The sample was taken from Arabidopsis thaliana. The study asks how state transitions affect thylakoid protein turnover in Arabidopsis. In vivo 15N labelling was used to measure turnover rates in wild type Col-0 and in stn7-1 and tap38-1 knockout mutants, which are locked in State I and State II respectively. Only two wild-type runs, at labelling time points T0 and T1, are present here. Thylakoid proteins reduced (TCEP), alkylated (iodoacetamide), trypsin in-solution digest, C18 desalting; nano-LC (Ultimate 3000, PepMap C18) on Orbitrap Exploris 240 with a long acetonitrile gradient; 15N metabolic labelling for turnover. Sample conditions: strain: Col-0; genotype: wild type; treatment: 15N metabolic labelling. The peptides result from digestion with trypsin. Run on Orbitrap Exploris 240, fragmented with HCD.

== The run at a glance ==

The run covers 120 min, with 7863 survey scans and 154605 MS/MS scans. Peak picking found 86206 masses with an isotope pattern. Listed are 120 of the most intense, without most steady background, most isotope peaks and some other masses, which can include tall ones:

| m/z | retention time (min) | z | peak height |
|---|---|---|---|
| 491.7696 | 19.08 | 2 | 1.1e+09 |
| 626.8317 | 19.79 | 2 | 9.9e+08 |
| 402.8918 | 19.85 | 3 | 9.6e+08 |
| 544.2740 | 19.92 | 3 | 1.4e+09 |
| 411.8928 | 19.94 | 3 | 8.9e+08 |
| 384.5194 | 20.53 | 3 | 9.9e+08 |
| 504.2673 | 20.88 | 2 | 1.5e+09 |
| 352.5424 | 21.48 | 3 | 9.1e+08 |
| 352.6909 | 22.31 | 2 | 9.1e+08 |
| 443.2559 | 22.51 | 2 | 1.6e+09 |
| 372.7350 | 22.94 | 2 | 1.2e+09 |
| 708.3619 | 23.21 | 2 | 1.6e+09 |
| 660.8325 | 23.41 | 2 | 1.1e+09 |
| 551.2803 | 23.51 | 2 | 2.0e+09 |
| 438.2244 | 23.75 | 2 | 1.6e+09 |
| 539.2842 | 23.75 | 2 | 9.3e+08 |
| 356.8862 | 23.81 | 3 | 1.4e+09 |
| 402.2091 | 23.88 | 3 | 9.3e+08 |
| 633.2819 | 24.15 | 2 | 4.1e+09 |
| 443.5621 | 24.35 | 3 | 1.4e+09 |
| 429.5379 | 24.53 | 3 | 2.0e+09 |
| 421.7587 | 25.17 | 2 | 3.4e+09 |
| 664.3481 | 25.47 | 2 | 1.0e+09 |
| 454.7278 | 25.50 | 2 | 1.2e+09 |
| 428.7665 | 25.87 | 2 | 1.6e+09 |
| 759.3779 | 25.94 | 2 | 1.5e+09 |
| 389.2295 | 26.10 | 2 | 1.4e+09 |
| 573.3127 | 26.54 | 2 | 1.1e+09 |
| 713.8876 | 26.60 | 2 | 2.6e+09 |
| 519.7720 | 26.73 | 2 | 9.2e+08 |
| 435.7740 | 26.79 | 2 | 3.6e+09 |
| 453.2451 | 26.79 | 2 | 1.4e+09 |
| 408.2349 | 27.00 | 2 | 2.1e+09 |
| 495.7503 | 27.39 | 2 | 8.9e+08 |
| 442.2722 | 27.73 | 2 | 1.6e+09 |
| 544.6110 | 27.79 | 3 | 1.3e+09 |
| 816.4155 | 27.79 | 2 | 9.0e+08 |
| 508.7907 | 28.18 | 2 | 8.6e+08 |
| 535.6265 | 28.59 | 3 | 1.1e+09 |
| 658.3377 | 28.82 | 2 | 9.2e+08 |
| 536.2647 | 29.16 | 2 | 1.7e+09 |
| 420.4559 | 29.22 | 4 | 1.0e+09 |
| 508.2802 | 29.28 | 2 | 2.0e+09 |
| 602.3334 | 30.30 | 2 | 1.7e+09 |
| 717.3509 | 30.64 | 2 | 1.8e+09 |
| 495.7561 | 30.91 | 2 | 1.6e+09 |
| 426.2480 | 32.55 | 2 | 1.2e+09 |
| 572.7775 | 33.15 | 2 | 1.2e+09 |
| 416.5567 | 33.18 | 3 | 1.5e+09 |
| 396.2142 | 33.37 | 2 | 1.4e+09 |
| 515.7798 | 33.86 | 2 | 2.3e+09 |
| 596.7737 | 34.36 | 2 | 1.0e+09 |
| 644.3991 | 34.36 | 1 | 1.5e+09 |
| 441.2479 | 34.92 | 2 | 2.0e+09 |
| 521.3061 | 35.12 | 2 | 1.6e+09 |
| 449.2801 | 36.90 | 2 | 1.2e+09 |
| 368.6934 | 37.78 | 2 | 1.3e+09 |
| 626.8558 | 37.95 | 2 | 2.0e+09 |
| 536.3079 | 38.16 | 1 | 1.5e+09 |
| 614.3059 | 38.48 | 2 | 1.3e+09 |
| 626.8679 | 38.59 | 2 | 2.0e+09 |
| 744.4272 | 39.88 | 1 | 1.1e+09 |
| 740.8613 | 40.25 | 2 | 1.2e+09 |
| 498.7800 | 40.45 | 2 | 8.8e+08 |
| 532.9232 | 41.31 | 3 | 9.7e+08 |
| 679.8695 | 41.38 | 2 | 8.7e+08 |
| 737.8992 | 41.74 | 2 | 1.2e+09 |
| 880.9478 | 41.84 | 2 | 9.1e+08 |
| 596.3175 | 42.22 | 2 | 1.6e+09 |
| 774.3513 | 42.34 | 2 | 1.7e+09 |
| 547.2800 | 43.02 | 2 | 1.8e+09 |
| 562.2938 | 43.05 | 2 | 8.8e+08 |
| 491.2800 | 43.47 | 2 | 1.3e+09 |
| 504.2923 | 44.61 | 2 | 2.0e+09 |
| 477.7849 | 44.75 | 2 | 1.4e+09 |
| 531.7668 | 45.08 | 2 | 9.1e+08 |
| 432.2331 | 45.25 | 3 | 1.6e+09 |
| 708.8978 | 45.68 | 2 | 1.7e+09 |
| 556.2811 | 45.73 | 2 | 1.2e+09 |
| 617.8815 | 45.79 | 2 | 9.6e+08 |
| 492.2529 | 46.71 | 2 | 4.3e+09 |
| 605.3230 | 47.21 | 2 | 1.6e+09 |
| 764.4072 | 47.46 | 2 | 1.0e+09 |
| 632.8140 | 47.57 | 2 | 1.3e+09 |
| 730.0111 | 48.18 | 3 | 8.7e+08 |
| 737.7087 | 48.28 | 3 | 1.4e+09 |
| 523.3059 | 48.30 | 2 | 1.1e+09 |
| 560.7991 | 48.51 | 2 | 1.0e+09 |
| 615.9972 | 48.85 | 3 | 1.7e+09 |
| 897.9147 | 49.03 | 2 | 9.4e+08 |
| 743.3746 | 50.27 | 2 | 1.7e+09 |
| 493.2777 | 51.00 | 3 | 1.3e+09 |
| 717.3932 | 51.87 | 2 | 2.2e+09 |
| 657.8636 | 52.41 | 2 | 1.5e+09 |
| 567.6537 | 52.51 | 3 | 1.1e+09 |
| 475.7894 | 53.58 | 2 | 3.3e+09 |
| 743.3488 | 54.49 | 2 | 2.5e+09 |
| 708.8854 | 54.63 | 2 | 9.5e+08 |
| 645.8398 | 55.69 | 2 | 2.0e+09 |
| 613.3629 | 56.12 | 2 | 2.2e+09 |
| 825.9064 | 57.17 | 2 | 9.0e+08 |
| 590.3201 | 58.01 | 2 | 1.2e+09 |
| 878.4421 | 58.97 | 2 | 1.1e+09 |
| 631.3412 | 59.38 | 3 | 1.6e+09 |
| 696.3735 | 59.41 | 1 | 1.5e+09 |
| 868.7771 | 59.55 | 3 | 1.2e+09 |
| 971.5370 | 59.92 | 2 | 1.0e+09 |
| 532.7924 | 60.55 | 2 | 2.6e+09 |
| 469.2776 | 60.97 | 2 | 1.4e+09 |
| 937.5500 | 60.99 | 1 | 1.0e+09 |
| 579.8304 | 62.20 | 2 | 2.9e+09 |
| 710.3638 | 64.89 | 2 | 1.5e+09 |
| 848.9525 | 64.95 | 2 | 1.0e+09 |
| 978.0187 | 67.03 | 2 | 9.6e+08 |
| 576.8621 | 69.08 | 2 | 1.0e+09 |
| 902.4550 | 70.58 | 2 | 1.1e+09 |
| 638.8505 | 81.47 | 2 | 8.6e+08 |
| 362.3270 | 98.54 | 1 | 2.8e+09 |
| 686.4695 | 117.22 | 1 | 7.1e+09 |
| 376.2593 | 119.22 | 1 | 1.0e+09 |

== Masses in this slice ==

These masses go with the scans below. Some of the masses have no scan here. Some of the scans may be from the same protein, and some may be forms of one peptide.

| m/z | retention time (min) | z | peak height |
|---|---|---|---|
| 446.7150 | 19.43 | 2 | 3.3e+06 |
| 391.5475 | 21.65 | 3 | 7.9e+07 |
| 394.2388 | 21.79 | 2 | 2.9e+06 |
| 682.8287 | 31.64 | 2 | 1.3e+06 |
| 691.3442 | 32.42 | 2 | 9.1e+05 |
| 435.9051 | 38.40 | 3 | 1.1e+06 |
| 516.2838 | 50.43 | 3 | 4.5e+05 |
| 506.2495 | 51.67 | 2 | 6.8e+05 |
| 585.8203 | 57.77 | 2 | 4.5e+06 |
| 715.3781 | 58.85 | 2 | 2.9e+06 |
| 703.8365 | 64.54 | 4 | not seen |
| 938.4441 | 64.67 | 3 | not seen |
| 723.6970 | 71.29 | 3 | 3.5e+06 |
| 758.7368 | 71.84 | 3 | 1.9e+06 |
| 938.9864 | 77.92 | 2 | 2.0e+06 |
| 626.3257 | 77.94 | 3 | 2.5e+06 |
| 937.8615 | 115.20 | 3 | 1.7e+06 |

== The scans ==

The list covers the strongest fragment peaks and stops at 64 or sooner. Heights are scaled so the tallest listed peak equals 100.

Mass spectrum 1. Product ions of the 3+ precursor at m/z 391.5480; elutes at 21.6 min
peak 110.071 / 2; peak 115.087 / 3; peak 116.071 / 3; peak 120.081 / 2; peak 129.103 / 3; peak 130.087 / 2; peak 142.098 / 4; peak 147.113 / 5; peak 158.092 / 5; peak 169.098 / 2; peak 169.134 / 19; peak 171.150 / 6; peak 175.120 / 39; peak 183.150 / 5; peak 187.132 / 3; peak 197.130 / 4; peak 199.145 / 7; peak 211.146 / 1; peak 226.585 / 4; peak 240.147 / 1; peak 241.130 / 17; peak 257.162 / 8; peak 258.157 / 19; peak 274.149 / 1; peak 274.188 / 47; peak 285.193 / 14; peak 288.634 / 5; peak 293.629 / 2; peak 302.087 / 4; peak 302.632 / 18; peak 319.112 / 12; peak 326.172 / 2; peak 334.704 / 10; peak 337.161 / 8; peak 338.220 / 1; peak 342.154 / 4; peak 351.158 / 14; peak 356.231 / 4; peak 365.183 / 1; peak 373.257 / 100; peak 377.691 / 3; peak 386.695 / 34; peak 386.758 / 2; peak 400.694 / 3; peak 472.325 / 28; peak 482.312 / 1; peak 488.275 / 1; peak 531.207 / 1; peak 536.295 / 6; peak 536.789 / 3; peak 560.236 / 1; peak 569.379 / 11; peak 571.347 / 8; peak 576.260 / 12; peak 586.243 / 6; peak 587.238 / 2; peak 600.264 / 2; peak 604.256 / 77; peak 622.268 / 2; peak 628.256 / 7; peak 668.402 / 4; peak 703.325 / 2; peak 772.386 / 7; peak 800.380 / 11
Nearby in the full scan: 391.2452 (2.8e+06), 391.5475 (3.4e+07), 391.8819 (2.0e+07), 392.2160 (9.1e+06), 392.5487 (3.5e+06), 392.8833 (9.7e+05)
Peak annotations: -
Candidate: none found

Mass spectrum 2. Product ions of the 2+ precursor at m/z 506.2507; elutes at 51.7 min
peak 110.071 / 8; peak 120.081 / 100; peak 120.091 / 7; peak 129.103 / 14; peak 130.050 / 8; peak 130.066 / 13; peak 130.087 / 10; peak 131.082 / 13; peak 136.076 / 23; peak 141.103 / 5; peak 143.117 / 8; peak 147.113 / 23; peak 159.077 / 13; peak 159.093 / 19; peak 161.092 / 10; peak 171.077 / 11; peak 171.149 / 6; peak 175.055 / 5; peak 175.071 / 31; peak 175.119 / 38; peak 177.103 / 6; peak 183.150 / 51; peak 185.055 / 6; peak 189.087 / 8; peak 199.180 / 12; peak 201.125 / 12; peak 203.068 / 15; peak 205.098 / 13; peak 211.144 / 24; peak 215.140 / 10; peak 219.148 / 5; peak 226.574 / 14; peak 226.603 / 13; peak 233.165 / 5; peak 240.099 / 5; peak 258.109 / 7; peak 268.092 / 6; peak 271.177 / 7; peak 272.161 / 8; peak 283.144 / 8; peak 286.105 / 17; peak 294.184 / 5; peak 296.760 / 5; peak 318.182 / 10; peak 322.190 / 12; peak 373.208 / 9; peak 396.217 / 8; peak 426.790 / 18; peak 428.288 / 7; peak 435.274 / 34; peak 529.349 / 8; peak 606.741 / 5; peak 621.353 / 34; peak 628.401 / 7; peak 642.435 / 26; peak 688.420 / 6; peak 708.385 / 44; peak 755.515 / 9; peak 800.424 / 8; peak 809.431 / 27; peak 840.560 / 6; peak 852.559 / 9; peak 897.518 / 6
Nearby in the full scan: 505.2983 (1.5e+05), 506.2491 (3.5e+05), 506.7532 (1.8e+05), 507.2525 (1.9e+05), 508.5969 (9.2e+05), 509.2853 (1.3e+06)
Peak annotations: 175.119 y1 +R, 322.190 y2 +F, 435.274 y3 +L, 621.353 y4 +W, 708.385 y5 +S, 809.431 y6 +T, 203.068 b2 +DS, 396.217 y6-H2O++, 185.055 b2-H2O, 286.105 b3-H2O, 175.071 a2, 161.092 int(ST-CO), 171.077 int(ST-H2O), 189.087 int(ST), 120.081 immonium F, 159.093 immonium W
Candidate: DSTSWLFR (confident, 99%)
From: hypothetical protein (AT9943_LOCUS4921, A0A7G2E3G5) (or a close relative)

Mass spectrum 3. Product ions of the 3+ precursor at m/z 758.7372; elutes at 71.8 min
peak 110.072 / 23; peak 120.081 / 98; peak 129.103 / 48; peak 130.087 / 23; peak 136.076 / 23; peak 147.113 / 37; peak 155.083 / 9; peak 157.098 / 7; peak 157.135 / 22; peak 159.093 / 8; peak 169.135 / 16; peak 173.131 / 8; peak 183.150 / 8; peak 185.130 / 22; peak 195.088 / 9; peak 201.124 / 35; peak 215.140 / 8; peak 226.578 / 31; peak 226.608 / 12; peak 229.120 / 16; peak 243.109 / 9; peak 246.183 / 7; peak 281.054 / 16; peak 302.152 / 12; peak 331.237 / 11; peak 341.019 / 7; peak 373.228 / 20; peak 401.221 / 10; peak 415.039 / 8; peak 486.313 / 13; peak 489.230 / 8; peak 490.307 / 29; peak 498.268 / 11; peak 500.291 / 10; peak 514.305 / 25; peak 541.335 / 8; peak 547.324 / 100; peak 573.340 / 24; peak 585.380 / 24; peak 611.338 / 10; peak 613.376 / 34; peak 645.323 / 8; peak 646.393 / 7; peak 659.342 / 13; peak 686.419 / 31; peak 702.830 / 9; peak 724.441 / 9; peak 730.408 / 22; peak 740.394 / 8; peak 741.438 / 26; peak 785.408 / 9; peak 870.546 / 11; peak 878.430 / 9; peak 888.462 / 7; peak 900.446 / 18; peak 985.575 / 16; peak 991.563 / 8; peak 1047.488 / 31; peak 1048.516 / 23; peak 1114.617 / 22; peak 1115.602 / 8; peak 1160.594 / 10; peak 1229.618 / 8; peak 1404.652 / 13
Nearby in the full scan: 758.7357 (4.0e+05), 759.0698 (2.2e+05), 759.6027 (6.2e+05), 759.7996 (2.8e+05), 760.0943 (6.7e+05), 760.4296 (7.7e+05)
Peak annotations: 147.113 y1 +K, 331.237 y3 +AI, 573.340 y5 +NQ, 686.419 y6 +L, 870.546 y8 +IA, 985.575 y9 +D, 1114.617 y10 +E, 185.130 b2 +IA, 541.335 b5 +DKL, 785.408 b7 +DE, 900.446 b8 +D, 1047.488 b9 +F, 1160.594 b10 +L, 645.323 b11++ +E, 1404.652 b12 +D, 702.830 b12++, 129.103 y1-H2O, 130.087 y1-NH3, 157.135 a2, 120.081 immonium F
Candidate: IADKLDEDFLEDIALNQAIK (confident, 99%)
From: HCF153 (At4g31560, A0A178UXQ3)

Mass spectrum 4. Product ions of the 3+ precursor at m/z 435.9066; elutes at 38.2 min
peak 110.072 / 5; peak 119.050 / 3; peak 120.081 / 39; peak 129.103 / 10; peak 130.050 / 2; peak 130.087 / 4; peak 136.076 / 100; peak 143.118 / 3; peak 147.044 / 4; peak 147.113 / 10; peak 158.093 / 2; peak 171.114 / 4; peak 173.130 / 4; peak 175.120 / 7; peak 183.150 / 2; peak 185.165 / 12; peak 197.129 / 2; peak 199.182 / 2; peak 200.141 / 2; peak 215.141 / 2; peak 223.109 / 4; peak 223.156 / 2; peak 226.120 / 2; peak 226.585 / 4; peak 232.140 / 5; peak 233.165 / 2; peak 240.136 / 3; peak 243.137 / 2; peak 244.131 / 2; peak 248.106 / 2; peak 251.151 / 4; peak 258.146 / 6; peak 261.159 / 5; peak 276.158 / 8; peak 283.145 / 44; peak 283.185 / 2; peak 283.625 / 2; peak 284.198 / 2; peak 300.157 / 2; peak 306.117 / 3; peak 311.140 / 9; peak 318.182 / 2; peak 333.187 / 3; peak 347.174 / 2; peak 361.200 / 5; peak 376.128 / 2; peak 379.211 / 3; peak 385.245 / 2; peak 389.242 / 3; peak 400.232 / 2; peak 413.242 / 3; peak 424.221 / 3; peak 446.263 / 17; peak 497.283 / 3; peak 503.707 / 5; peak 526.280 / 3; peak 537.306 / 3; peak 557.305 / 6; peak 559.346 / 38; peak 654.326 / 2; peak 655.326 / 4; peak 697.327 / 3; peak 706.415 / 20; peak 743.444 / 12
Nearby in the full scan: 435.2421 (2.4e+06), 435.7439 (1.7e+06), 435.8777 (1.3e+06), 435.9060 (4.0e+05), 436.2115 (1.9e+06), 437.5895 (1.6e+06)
Peak annotations: 147.113 y1 +K, 261.159 y2 +N, 424.221 y3 +Y, 537.306 y4 +L, 251.151 b2 +HI, 379.211 b3 +Q, 526.280 b4 +F, 655.326 b5 +E, 129.103 y1-H2O, 130.087 y1-NH3, 244.131 y2-NH3, 361.200 b3-H2O, 223.156 a2, 110.072 immonium H, 120.081 immonium F, 136.076 immonium Y
Candidate: HIQFEILYNK via the M+1 peak (probable, 95%)
From: Transmembrane 9 superfamily member 2 (TMN2, Q940S0) (or a close relative)

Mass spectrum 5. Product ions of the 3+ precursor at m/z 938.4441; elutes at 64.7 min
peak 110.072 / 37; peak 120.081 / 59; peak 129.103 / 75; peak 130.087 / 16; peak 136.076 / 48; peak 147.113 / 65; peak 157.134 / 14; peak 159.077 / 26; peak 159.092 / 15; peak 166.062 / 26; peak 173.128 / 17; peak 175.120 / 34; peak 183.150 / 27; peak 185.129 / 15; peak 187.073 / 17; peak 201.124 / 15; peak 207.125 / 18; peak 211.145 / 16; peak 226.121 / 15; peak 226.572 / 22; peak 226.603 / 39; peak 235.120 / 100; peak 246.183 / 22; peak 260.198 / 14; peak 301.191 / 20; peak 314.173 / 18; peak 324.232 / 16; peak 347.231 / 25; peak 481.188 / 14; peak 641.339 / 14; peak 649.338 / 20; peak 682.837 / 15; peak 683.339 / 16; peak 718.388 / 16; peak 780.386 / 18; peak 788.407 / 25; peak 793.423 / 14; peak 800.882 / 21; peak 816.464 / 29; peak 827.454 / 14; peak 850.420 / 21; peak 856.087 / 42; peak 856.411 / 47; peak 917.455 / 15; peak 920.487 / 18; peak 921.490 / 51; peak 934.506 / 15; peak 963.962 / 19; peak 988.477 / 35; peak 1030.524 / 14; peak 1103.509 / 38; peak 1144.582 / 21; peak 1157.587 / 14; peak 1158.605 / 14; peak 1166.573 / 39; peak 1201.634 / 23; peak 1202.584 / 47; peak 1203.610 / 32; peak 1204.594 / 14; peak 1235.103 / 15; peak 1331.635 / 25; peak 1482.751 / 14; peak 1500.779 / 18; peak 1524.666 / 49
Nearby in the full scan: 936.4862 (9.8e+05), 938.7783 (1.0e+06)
Peak annotations: 147.113 y1 +K, 246.183 y2 +V, 347.231 y3 +T, 641.339 y5 +MY, 788.407 y6 +F, 917.455 y7 +E, 988.477 y8 +A, 1103.509 y9 +D, 1202.584 y10 +V, 1331.635 y11 +E, 1166.573 y20++, 1235.103 y21++ +H, 856.087 y22+++ +P, 481.188 b4, 780.386 b7 +SLV, 129.103 y1-H2O, 130.087 y1-NH3, 1157.587 y20-H2O++, 649.338 int(PHSLVD), 110.072 immonium H, 120.081 immonium F, 136.076 immonium Y
Candidate: MDPHSLVDLTEDKEVDAEFMYTVK via the M+1 peak (confident, 99%)
From: Transmembrane 9 superfamily member 2 (TMN2, Q940S0) (or a close relative)

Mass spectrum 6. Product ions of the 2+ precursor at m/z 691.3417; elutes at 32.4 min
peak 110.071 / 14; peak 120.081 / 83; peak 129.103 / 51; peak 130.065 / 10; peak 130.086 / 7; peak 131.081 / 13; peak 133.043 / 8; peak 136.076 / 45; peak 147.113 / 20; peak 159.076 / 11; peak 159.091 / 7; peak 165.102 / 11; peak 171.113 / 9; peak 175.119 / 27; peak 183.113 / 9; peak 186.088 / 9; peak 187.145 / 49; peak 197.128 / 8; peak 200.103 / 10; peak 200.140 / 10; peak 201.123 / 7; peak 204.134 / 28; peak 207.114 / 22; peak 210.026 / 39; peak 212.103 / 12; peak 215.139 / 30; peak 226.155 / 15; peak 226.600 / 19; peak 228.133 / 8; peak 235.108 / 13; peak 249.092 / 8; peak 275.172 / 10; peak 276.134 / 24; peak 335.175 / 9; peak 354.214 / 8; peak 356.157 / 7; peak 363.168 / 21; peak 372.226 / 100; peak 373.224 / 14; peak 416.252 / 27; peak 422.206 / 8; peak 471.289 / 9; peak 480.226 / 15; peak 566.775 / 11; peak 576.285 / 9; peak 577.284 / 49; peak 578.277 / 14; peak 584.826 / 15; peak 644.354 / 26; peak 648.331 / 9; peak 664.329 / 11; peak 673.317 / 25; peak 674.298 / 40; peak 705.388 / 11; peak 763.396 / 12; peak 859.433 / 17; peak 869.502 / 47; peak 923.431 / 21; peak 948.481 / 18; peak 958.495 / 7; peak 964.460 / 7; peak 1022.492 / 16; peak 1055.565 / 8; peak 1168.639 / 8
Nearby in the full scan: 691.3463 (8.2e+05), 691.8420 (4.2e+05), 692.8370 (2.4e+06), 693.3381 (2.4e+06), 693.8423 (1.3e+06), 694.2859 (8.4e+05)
Peak annotations: 147.113 y1 +K, 204.134 y2 +G, 275.172 y3 +A, 372.226 y4 +P, 471.289 y5 +V, 705.388 y7 +SF, 948.481 y9 +NE, 159.076 b2 +SA, 129.103 y1-H2O, 130.086 y1-NH3, 354.214 y4-H2O, 131.081 a2, 120.081 immonium F
Candidate: SAFQNESFVPAGK (confident, 99%)
From: FKBP12-interacting protein of 37 kDa (FIP37, Q9ZSZ8)

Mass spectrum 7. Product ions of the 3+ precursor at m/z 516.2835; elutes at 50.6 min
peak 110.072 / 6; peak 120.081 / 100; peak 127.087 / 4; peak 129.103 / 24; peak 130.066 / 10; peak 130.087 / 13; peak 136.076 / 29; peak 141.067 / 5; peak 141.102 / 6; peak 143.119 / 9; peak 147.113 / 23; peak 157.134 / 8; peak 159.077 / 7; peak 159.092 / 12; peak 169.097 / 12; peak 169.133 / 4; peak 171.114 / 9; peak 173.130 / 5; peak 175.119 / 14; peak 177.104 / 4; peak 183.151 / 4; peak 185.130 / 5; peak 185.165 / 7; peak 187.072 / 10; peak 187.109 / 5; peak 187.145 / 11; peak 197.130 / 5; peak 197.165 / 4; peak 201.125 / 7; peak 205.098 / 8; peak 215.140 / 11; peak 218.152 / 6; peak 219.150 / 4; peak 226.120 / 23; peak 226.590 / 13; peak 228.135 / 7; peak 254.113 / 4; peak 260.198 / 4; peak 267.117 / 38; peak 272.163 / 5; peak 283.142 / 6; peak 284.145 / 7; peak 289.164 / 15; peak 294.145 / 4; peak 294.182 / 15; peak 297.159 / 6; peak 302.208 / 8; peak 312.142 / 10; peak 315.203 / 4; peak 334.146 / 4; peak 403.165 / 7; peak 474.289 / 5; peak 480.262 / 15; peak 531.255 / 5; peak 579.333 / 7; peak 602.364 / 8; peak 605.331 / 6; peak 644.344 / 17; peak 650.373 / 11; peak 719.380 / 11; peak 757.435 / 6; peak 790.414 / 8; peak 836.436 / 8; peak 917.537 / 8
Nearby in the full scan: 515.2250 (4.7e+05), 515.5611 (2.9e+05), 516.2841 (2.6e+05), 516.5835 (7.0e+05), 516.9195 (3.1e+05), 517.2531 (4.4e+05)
Peak annotations: 147.113 y1 +K, 260.198 y2 +L, 474.289 y4 +DV, 605.331 y5 +M, 719.380 y6 +N, 790.414 y7 +A, 531.255 b4, 644.344 b5 +L, 757.435 b6 +L, 129.103 y1-H2O, 130.087 y1-NH3
Candidate: KC[Carbamidomethyl]ELLLANMDVLK (probable, 90%)
From: Transcription factor STKL1 (STKL1, Q8LG05)

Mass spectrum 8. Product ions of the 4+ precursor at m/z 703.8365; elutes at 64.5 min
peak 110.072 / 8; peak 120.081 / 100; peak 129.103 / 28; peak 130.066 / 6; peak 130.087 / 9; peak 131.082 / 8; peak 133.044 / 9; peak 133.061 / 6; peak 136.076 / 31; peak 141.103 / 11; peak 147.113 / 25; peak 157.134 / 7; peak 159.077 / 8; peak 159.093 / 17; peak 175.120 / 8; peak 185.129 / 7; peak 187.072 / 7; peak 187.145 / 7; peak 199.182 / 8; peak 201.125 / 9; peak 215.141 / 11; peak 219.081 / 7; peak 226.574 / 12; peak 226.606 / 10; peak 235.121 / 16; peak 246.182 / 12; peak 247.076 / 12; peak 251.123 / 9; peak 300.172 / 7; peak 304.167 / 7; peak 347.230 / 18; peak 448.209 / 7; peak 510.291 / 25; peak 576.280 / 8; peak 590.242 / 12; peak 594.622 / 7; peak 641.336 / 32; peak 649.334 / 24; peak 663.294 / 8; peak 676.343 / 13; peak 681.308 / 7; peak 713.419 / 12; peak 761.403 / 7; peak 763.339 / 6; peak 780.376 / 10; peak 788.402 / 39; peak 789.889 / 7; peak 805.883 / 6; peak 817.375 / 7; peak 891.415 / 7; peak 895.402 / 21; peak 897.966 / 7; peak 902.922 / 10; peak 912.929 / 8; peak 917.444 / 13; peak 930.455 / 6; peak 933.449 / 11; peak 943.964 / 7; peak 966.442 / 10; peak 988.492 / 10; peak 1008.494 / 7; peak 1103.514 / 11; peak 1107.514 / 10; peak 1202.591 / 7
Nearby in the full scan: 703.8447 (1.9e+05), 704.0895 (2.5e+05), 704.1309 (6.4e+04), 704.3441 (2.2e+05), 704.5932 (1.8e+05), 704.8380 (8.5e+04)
Peak annotations: 147.113 y1 +K, 246.182 y2 +V, 347.230 y3 +T, 510.291 y4 +Y, 641.336 y5 +M, 788.402 y6 +F, 917.444 y7 +E, 988.492 y8 +A, 1103.514 y9 +D, 1202.591 y10 +V, 902.922 y15++, 247.076 b2 +MD, 681.308 b6, 780.376 b7 +V, 895.402 b8 +D, 448.209 b8++, 1008.494 b9 +L, 805.883 b14++, 912.929 b16++ +VD, 129.103 y1-H2O, 130.087 y1-NH3, 663.294 b6-H2O, 219.081 a2, 159.077 int(DA-CO), 187.072 int(DA), 187.145 int(LT-CO), 201.125 int(SL), 215.141 int(LT), 235.121 int(PH), 649.334 int(PHSLVD), 110.072 immonium H, 120.081 immonium F, 136.076 immonium Y
Candidate: MDPHSLVDLTEDKEVDAEFMYTVK (confident, 99%)
From: Transmembrane 9 superfamily member 2 (TMN2, Q940S0) (or a close relative)

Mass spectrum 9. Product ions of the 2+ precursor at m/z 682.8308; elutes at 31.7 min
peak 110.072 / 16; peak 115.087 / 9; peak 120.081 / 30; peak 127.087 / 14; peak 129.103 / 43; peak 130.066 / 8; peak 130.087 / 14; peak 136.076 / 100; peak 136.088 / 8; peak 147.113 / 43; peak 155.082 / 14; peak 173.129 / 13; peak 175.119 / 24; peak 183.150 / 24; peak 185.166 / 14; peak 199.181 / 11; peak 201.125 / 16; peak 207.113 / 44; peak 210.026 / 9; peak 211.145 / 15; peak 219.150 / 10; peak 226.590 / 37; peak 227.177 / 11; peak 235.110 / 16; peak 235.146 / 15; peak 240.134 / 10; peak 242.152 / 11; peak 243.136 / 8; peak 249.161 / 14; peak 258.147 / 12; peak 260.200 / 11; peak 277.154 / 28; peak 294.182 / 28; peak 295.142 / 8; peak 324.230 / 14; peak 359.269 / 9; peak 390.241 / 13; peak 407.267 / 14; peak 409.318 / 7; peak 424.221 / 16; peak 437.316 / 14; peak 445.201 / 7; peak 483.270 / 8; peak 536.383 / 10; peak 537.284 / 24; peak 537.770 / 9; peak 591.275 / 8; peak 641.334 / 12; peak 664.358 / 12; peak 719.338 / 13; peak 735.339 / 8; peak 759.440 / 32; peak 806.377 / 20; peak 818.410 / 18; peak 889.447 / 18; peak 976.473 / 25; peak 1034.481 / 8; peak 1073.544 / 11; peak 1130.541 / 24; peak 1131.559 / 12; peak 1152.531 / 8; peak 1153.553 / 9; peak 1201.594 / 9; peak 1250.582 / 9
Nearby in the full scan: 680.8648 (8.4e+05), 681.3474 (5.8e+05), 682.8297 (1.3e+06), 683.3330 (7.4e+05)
Peak annotations: 147.113 y1 +K, 591.275 y4 +EWE, 719.338 y5 +Q, 818.410 y6 +V, 889.447 y7 +A, 976.473 y8 +S, 1073.544 y9 +P, 1130.541 y10 +G, 1201.594 y11 +A, 235.110 b2 +YA, 129.103 y1-H2O, 130.087 y1-NH3, 258.147 y2-H2O, 445.201 y3-NH3, 207.113 a2, 136.076 immonium Y
Candidate: YAGPSAVQEWEK (confident, 99%)
From: Uncharacterized protein T8L23.23 (T8L23.23, Q9FVS7)

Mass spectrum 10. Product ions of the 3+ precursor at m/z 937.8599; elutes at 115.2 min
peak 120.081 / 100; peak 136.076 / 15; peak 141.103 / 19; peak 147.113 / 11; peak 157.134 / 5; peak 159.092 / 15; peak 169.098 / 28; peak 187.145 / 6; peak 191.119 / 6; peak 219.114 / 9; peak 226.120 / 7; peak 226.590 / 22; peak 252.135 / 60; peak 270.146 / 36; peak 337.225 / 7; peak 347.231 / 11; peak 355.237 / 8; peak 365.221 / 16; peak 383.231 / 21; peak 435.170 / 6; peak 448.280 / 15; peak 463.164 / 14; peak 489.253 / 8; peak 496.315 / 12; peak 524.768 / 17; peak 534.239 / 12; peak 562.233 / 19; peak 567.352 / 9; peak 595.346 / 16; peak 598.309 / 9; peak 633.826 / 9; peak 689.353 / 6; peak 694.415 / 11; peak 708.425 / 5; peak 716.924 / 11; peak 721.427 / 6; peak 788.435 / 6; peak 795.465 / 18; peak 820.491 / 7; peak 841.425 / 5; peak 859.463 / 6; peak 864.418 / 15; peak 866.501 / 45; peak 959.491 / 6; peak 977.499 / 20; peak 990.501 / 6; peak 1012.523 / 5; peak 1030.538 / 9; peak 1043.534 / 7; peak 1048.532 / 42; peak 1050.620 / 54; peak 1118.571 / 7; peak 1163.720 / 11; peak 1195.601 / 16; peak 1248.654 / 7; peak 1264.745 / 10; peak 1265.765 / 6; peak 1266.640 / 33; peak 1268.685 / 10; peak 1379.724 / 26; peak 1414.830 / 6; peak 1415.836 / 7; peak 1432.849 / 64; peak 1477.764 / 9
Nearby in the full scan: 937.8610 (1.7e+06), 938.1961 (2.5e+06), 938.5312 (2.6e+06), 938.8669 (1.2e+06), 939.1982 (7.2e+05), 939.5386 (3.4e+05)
Peak annotations: 147.113 y1 +K, 347.231 y3 +SI, 448.280 y4 +T, 595.346 y5 +F, 694.415 y6 +V, 795.465 y7 +T, 866.501 y8 +A, 1050.620 y10 +IA, 1163.720 y11 +L, 1264.745 y12 +T, 1432.849 y14 +PA, 716.924 y14++, 226.120 b3 +AGP, 864.418 b9, 977.499 b10 +L, 1048.532 b11 +A, 1195.601 b12 +F, 1266.640 b13 +A, 1379.724 b14 +I, 1414.830 y14-H2O, 1415.836 y14-NH3, 959.491 b10-H2O, 1030.538 b11-H2O, 141.103 int(PA-CO), 169.098 int(PA), 191.119 int(AF-CO), 219.114 int(AF), 252.135 int(PAT-H2O), 270.146 int(PAT), 383.231 int(IPAT), 496.315 int(PATLI), 567.352 int(PATLIA), 120.081 immonium F, 136.076 immonium Y
Candidate: AGPSTSSYLLAFAIPATLIAATVFTSIK (confident, 99%)
From: HCF153 (At4g31560, A0A178UXQ3)

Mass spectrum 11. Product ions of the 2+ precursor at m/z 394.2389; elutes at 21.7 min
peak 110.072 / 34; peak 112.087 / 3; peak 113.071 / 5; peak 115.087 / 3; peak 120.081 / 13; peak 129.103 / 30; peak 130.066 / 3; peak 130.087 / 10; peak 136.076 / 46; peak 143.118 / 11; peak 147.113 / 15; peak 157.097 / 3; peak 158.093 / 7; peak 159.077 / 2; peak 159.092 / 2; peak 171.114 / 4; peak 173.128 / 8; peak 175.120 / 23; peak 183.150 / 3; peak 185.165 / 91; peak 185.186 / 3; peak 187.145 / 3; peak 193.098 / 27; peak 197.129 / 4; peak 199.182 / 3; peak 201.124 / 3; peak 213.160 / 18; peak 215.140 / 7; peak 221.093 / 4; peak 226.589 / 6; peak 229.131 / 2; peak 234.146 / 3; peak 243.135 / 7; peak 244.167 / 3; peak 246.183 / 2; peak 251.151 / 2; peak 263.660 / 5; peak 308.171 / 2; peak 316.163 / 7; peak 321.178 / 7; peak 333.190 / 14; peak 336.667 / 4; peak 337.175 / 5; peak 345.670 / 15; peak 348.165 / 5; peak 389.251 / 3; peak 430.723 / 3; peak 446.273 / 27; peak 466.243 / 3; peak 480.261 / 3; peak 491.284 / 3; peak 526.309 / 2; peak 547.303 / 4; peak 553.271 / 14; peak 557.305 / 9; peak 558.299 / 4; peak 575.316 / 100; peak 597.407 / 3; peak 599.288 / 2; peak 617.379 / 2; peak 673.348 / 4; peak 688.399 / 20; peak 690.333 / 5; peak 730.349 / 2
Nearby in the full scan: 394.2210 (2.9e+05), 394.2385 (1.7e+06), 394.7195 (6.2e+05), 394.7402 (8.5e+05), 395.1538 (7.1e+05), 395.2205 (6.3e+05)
Peak annotations: 175.120 y1 +R, 333.190 y3 +SA, 446.273 y4 +I, 575.316 y5 +E, 688.399 y6 +I, 213.160 b2 +VI, 158.093 y1-NH3, 229.131 y2-NH3, 316.163 y3-NH3, 557.305 y5-H2O, 185.165 a2, 159.077 int(SA), 173.128 int(IS-CO), 201.124 int(IS), 215.140 int(IE-CO), 243.135 int(IE), 112.087 immonium R-NH3
Candidate: VIEISAR (confident, 98%)
From: Transmembrane 9 superfamily member 2 (TMN2, Q940S0)

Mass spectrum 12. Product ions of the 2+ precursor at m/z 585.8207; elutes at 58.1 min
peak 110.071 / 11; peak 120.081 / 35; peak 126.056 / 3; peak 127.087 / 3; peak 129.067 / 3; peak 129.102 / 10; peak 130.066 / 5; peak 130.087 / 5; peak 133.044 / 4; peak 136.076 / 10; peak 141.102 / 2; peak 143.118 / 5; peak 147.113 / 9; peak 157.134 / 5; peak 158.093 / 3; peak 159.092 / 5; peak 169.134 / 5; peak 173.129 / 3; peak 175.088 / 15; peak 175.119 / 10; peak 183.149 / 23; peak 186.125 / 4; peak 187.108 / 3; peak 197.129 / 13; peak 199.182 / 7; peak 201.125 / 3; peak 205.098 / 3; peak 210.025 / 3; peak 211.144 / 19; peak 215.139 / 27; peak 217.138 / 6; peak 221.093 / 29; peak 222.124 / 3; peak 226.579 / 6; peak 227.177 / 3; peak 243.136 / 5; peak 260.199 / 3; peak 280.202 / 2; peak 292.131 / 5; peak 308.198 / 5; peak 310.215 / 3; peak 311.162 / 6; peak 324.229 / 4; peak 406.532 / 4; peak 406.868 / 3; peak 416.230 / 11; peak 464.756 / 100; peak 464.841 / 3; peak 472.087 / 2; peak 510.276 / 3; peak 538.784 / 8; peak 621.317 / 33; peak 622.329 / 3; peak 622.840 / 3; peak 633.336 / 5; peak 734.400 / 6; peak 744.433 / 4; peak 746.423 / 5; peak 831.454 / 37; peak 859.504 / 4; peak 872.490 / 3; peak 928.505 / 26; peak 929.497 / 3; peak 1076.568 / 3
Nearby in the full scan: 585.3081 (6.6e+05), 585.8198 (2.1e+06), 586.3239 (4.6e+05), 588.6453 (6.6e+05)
Peak annotations: 175.119 y1 +R, 621.317 y4 +PWY, 311.162 y4++, 734.400 y5 +L, 831.454 y6 +P, 416.230 y6++, 928.505 y7 +P, 464.756 y7++, 243.136 b2 +EI, 158.093 y1-NH3, 215.139 a2, 183.149 int(IP-CO), 211.144 int(IP), 308.198 int(IPP), 136.076 immonium Y, 159.092 immonium W
Candidate: EIPPLPWYR (confident, 99%)
From: Transmembrane 9 superfamily member 2 (TMN2, Q940S0) (or a close relative)

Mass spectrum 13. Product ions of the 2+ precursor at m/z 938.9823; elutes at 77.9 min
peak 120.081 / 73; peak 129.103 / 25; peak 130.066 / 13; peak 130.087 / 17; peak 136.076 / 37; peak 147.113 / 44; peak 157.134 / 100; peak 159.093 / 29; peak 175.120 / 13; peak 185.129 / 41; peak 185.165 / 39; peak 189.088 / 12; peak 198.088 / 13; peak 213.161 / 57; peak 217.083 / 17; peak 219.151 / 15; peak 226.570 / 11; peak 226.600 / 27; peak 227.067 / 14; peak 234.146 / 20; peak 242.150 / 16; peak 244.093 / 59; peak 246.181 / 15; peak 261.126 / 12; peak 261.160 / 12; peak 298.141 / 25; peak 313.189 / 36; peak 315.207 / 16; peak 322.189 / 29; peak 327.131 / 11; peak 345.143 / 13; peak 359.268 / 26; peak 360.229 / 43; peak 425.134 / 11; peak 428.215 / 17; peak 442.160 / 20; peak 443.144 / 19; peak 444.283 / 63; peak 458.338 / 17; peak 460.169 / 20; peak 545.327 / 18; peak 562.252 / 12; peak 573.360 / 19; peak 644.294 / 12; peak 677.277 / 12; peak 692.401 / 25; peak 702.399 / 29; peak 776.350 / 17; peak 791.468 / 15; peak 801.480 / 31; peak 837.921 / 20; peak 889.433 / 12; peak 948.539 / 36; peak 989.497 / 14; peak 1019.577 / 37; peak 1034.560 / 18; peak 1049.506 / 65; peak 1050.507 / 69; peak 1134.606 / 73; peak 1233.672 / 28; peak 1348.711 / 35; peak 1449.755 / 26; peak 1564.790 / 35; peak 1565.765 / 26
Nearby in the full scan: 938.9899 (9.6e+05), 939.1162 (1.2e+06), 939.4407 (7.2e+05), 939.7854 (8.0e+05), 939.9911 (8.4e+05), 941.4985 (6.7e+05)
Peak annotations: 147.113 y1 +K, 246.181 y2 +V, 359.268 y3 +L, 458.338 y4 +V, 573.360 y5 +D, 702.399 y6 +E, 801.480 y7 +V, 948.539 y8 +F, 1019.577 y9 +A, 1134.606 y10 +D, 1233.672 y11 +V, 1348.711 y12 +D, 1449.755 y13 +T, 1564.790 y14 +D, 185.129 b2 +AI, 313.189 b3 +Q, 428.215 b4 +D, 644.294 b6 +TD, 129.103 y1-H2O, 130.087 y1-NH3, 837.921 y15-H2O++, 157.134 a2, 185.165 int(VL-CO), 189.088 int(DT-CO), 213.161 int(VL), 217.083 int(DT), 242.150 int(IQ), 244.093 int(QD), 327.131 int(QDT-H2O), 345.143 int(QDT), 460.169 int(QDTD), 120.081 immonium F
Candidate: AIQDTDVDAFVEDVLVK (confident, 99%)
From: Sucrase/ferredoxin-like family protein (At3g27570, F4IWK4)

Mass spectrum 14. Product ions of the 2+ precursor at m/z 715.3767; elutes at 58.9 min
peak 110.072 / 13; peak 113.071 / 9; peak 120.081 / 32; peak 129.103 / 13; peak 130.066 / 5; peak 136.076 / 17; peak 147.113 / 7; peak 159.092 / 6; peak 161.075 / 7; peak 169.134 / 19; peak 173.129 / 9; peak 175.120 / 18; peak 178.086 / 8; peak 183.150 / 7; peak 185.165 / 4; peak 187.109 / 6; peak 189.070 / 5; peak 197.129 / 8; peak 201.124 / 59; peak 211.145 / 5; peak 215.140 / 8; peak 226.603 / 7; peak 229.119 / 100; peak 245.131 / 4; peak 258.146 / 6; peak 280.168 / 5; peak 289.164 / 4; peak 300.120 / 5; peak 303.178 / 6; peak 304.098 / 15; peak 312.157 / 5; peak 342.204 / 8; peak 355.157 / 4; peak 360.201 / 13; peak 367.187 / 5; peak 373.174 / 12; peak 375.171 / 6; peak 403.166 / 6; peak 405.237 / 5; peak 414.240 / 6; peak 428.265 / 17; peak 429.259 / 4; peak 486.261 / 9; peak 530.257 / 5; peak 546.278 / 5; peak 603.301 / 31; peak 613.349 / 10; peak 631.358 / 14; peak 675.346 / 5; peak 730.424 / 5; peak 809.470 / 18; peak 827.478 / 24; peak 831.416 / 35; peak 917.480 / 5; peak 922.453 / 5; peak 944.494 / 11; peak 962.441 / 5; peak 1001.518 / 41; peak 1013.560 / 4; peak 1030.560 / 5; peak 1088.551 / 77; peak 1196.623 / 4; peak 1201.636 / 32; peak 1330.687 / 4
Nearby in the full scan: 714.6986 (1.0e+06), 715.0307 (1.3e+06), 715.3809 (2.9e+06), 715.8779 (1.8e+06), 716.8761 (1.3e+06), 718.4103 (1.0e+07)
Peak annotations: 175.120 y1 +R, 303.178 y2 +Q, 360.201 y3 +G, 546.278 y4 +W, 603.301 y5 +G, 831.416 y7 +DI, 944.494 y8 +L, 1001.518 y9 +G, 1088.551 y10 +S, 1201.636 y11 +I, 1330.687 y12 +E, 229.119 b2 +VE, 342.204 b3 +I, 486.261 b5 +SG, 201.124 a2, 258.146 int(ISG), 373.174 int(SGLD), 159.092 immonium W
Candidate: VEISGLDIGWGQR (confident, 99%)
From: Phosphoglucan phosphatase DSP4, chloroplastic (DSP4, Q9FEB5)
Another precursor seems to contribute: GMDVVDMGNPLSVPVGGATLGR, 3+, precursor 714.70. Ions: 189.070 b2, 304.098 b3, 403.166 b4, 631.358 y7, 730.424 y8, 827.478 y9

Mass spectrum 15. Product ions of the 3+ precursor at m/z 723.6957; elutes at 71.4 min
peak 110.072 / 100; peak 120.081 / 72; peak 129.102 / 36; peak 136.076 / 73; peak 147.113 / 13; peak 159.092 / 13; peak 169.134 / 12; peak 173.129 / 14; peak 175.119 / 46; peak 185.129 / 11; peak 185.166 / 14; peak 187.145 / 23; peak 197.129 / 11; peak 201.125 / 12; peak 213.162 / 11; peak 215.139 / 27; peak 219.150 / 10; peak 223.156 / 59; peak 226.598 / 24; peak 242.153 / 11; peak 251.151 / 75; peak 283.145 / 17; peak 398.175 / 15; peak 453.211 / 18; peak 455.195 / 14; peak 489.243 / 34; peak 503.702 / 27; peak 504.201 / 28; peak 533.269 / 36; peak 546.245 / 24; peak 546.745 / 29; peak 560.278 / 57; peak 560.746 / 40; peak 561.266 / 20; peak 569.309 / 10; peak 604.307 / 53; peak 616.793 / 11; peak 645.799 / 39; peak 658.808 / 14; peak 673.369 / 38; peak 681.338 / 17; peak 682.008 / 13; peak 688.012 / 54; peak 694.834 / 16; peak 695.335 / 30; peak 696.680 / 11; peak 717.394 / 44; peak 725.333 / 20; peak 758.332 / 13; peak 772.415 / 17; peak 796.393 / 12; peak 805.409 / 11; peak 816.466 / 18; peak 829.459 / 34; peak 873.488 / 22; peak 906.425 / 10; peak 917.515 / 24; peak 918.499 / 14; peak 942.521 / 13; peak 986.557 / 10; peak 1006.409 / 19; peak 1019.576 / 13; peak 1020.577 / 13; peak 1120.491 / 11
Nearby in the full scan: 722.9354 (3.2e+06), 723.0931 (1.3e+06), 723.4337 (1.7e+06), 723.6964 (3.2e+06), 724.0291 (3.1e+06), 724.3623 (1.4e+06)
Peak annotations: -
Candidate: unassigned

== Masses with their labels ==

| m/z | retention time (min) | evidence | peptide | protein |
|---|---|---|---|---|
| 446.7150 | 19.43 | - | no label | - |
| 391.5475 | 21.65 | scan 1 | no label | - |
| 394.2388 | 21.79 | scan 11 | VIEISAR | TMN2 |
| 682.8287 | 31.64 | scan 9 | YAGPSAVQEWEK | T8L23.23 |
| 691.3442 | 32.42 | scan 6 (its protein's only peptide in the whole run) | SAFQNESFVPAGK | FIP37 (rests on one peptide) |
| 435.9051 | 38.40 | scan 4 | HIQFEILYNK via the M+1 peak | TMN2 (or a close relative) |
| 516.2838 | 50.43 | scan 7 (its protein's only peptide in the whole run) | KC[Carbamidomethyl]ELLLANMDVLK | STKL1 (rests on one peptide) |
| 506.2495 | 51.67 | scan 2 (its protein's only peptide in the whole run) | DSTSWLFR | hypothetical protein (A0A7G2E3G5) (or a close relative) (rests on one peptide) |
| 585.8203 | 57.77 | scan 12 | EIPPLPWYR | TMN2 (or a close relative) |
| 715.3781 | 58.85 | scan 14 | VEISGLDIGWGQR | DSP4 |
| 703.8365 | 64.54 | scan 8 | MDPHSLVDLTEDKEVDAEFMYTVK | TMN2 (or a close relative) |
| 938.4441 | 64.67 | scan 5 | MDPHSLVDLTEDKEVDAEFMYTVK via the M+1 peak | TMN2 (or a close relative) |
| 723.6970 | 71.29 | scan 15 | no label | - |
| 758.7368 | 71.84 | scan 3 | IADKLDEDFLEDIALNQAIK | HCF153 (A0A178UXQ3) |
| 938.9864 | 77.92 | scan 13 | AIQDTDVDAFVEDVLVK | Sucrase/ferredoxin-like family protein (F4IWK4) |
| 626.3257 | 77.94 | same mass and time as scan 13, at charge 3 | AIQDTDVDAFVEDVLVK | Sucrase/ferredoxin-like family protein (F4IWK4) |
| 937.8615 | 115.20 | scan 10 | AGPSTSSYLLAFAIPATLIAATVFTSIK | HCF153 (A0A178UXQ3) |

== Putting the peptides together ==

- Scans 3 and 10: 2 peptides of HCF153 (At4g31560, A0A178UXQ3). These scans cover residues 56-103 of its 137 residues.
- Scans 4, 5, 8, 11 and 12: 4 peptides of Transmembrane 9 superfamily member 2 (TMN2, Q940S0). These scans cover residues 158-167, 170-200 and 439-447 of its 592 residues. 3 of the peptides could also come from a close relative.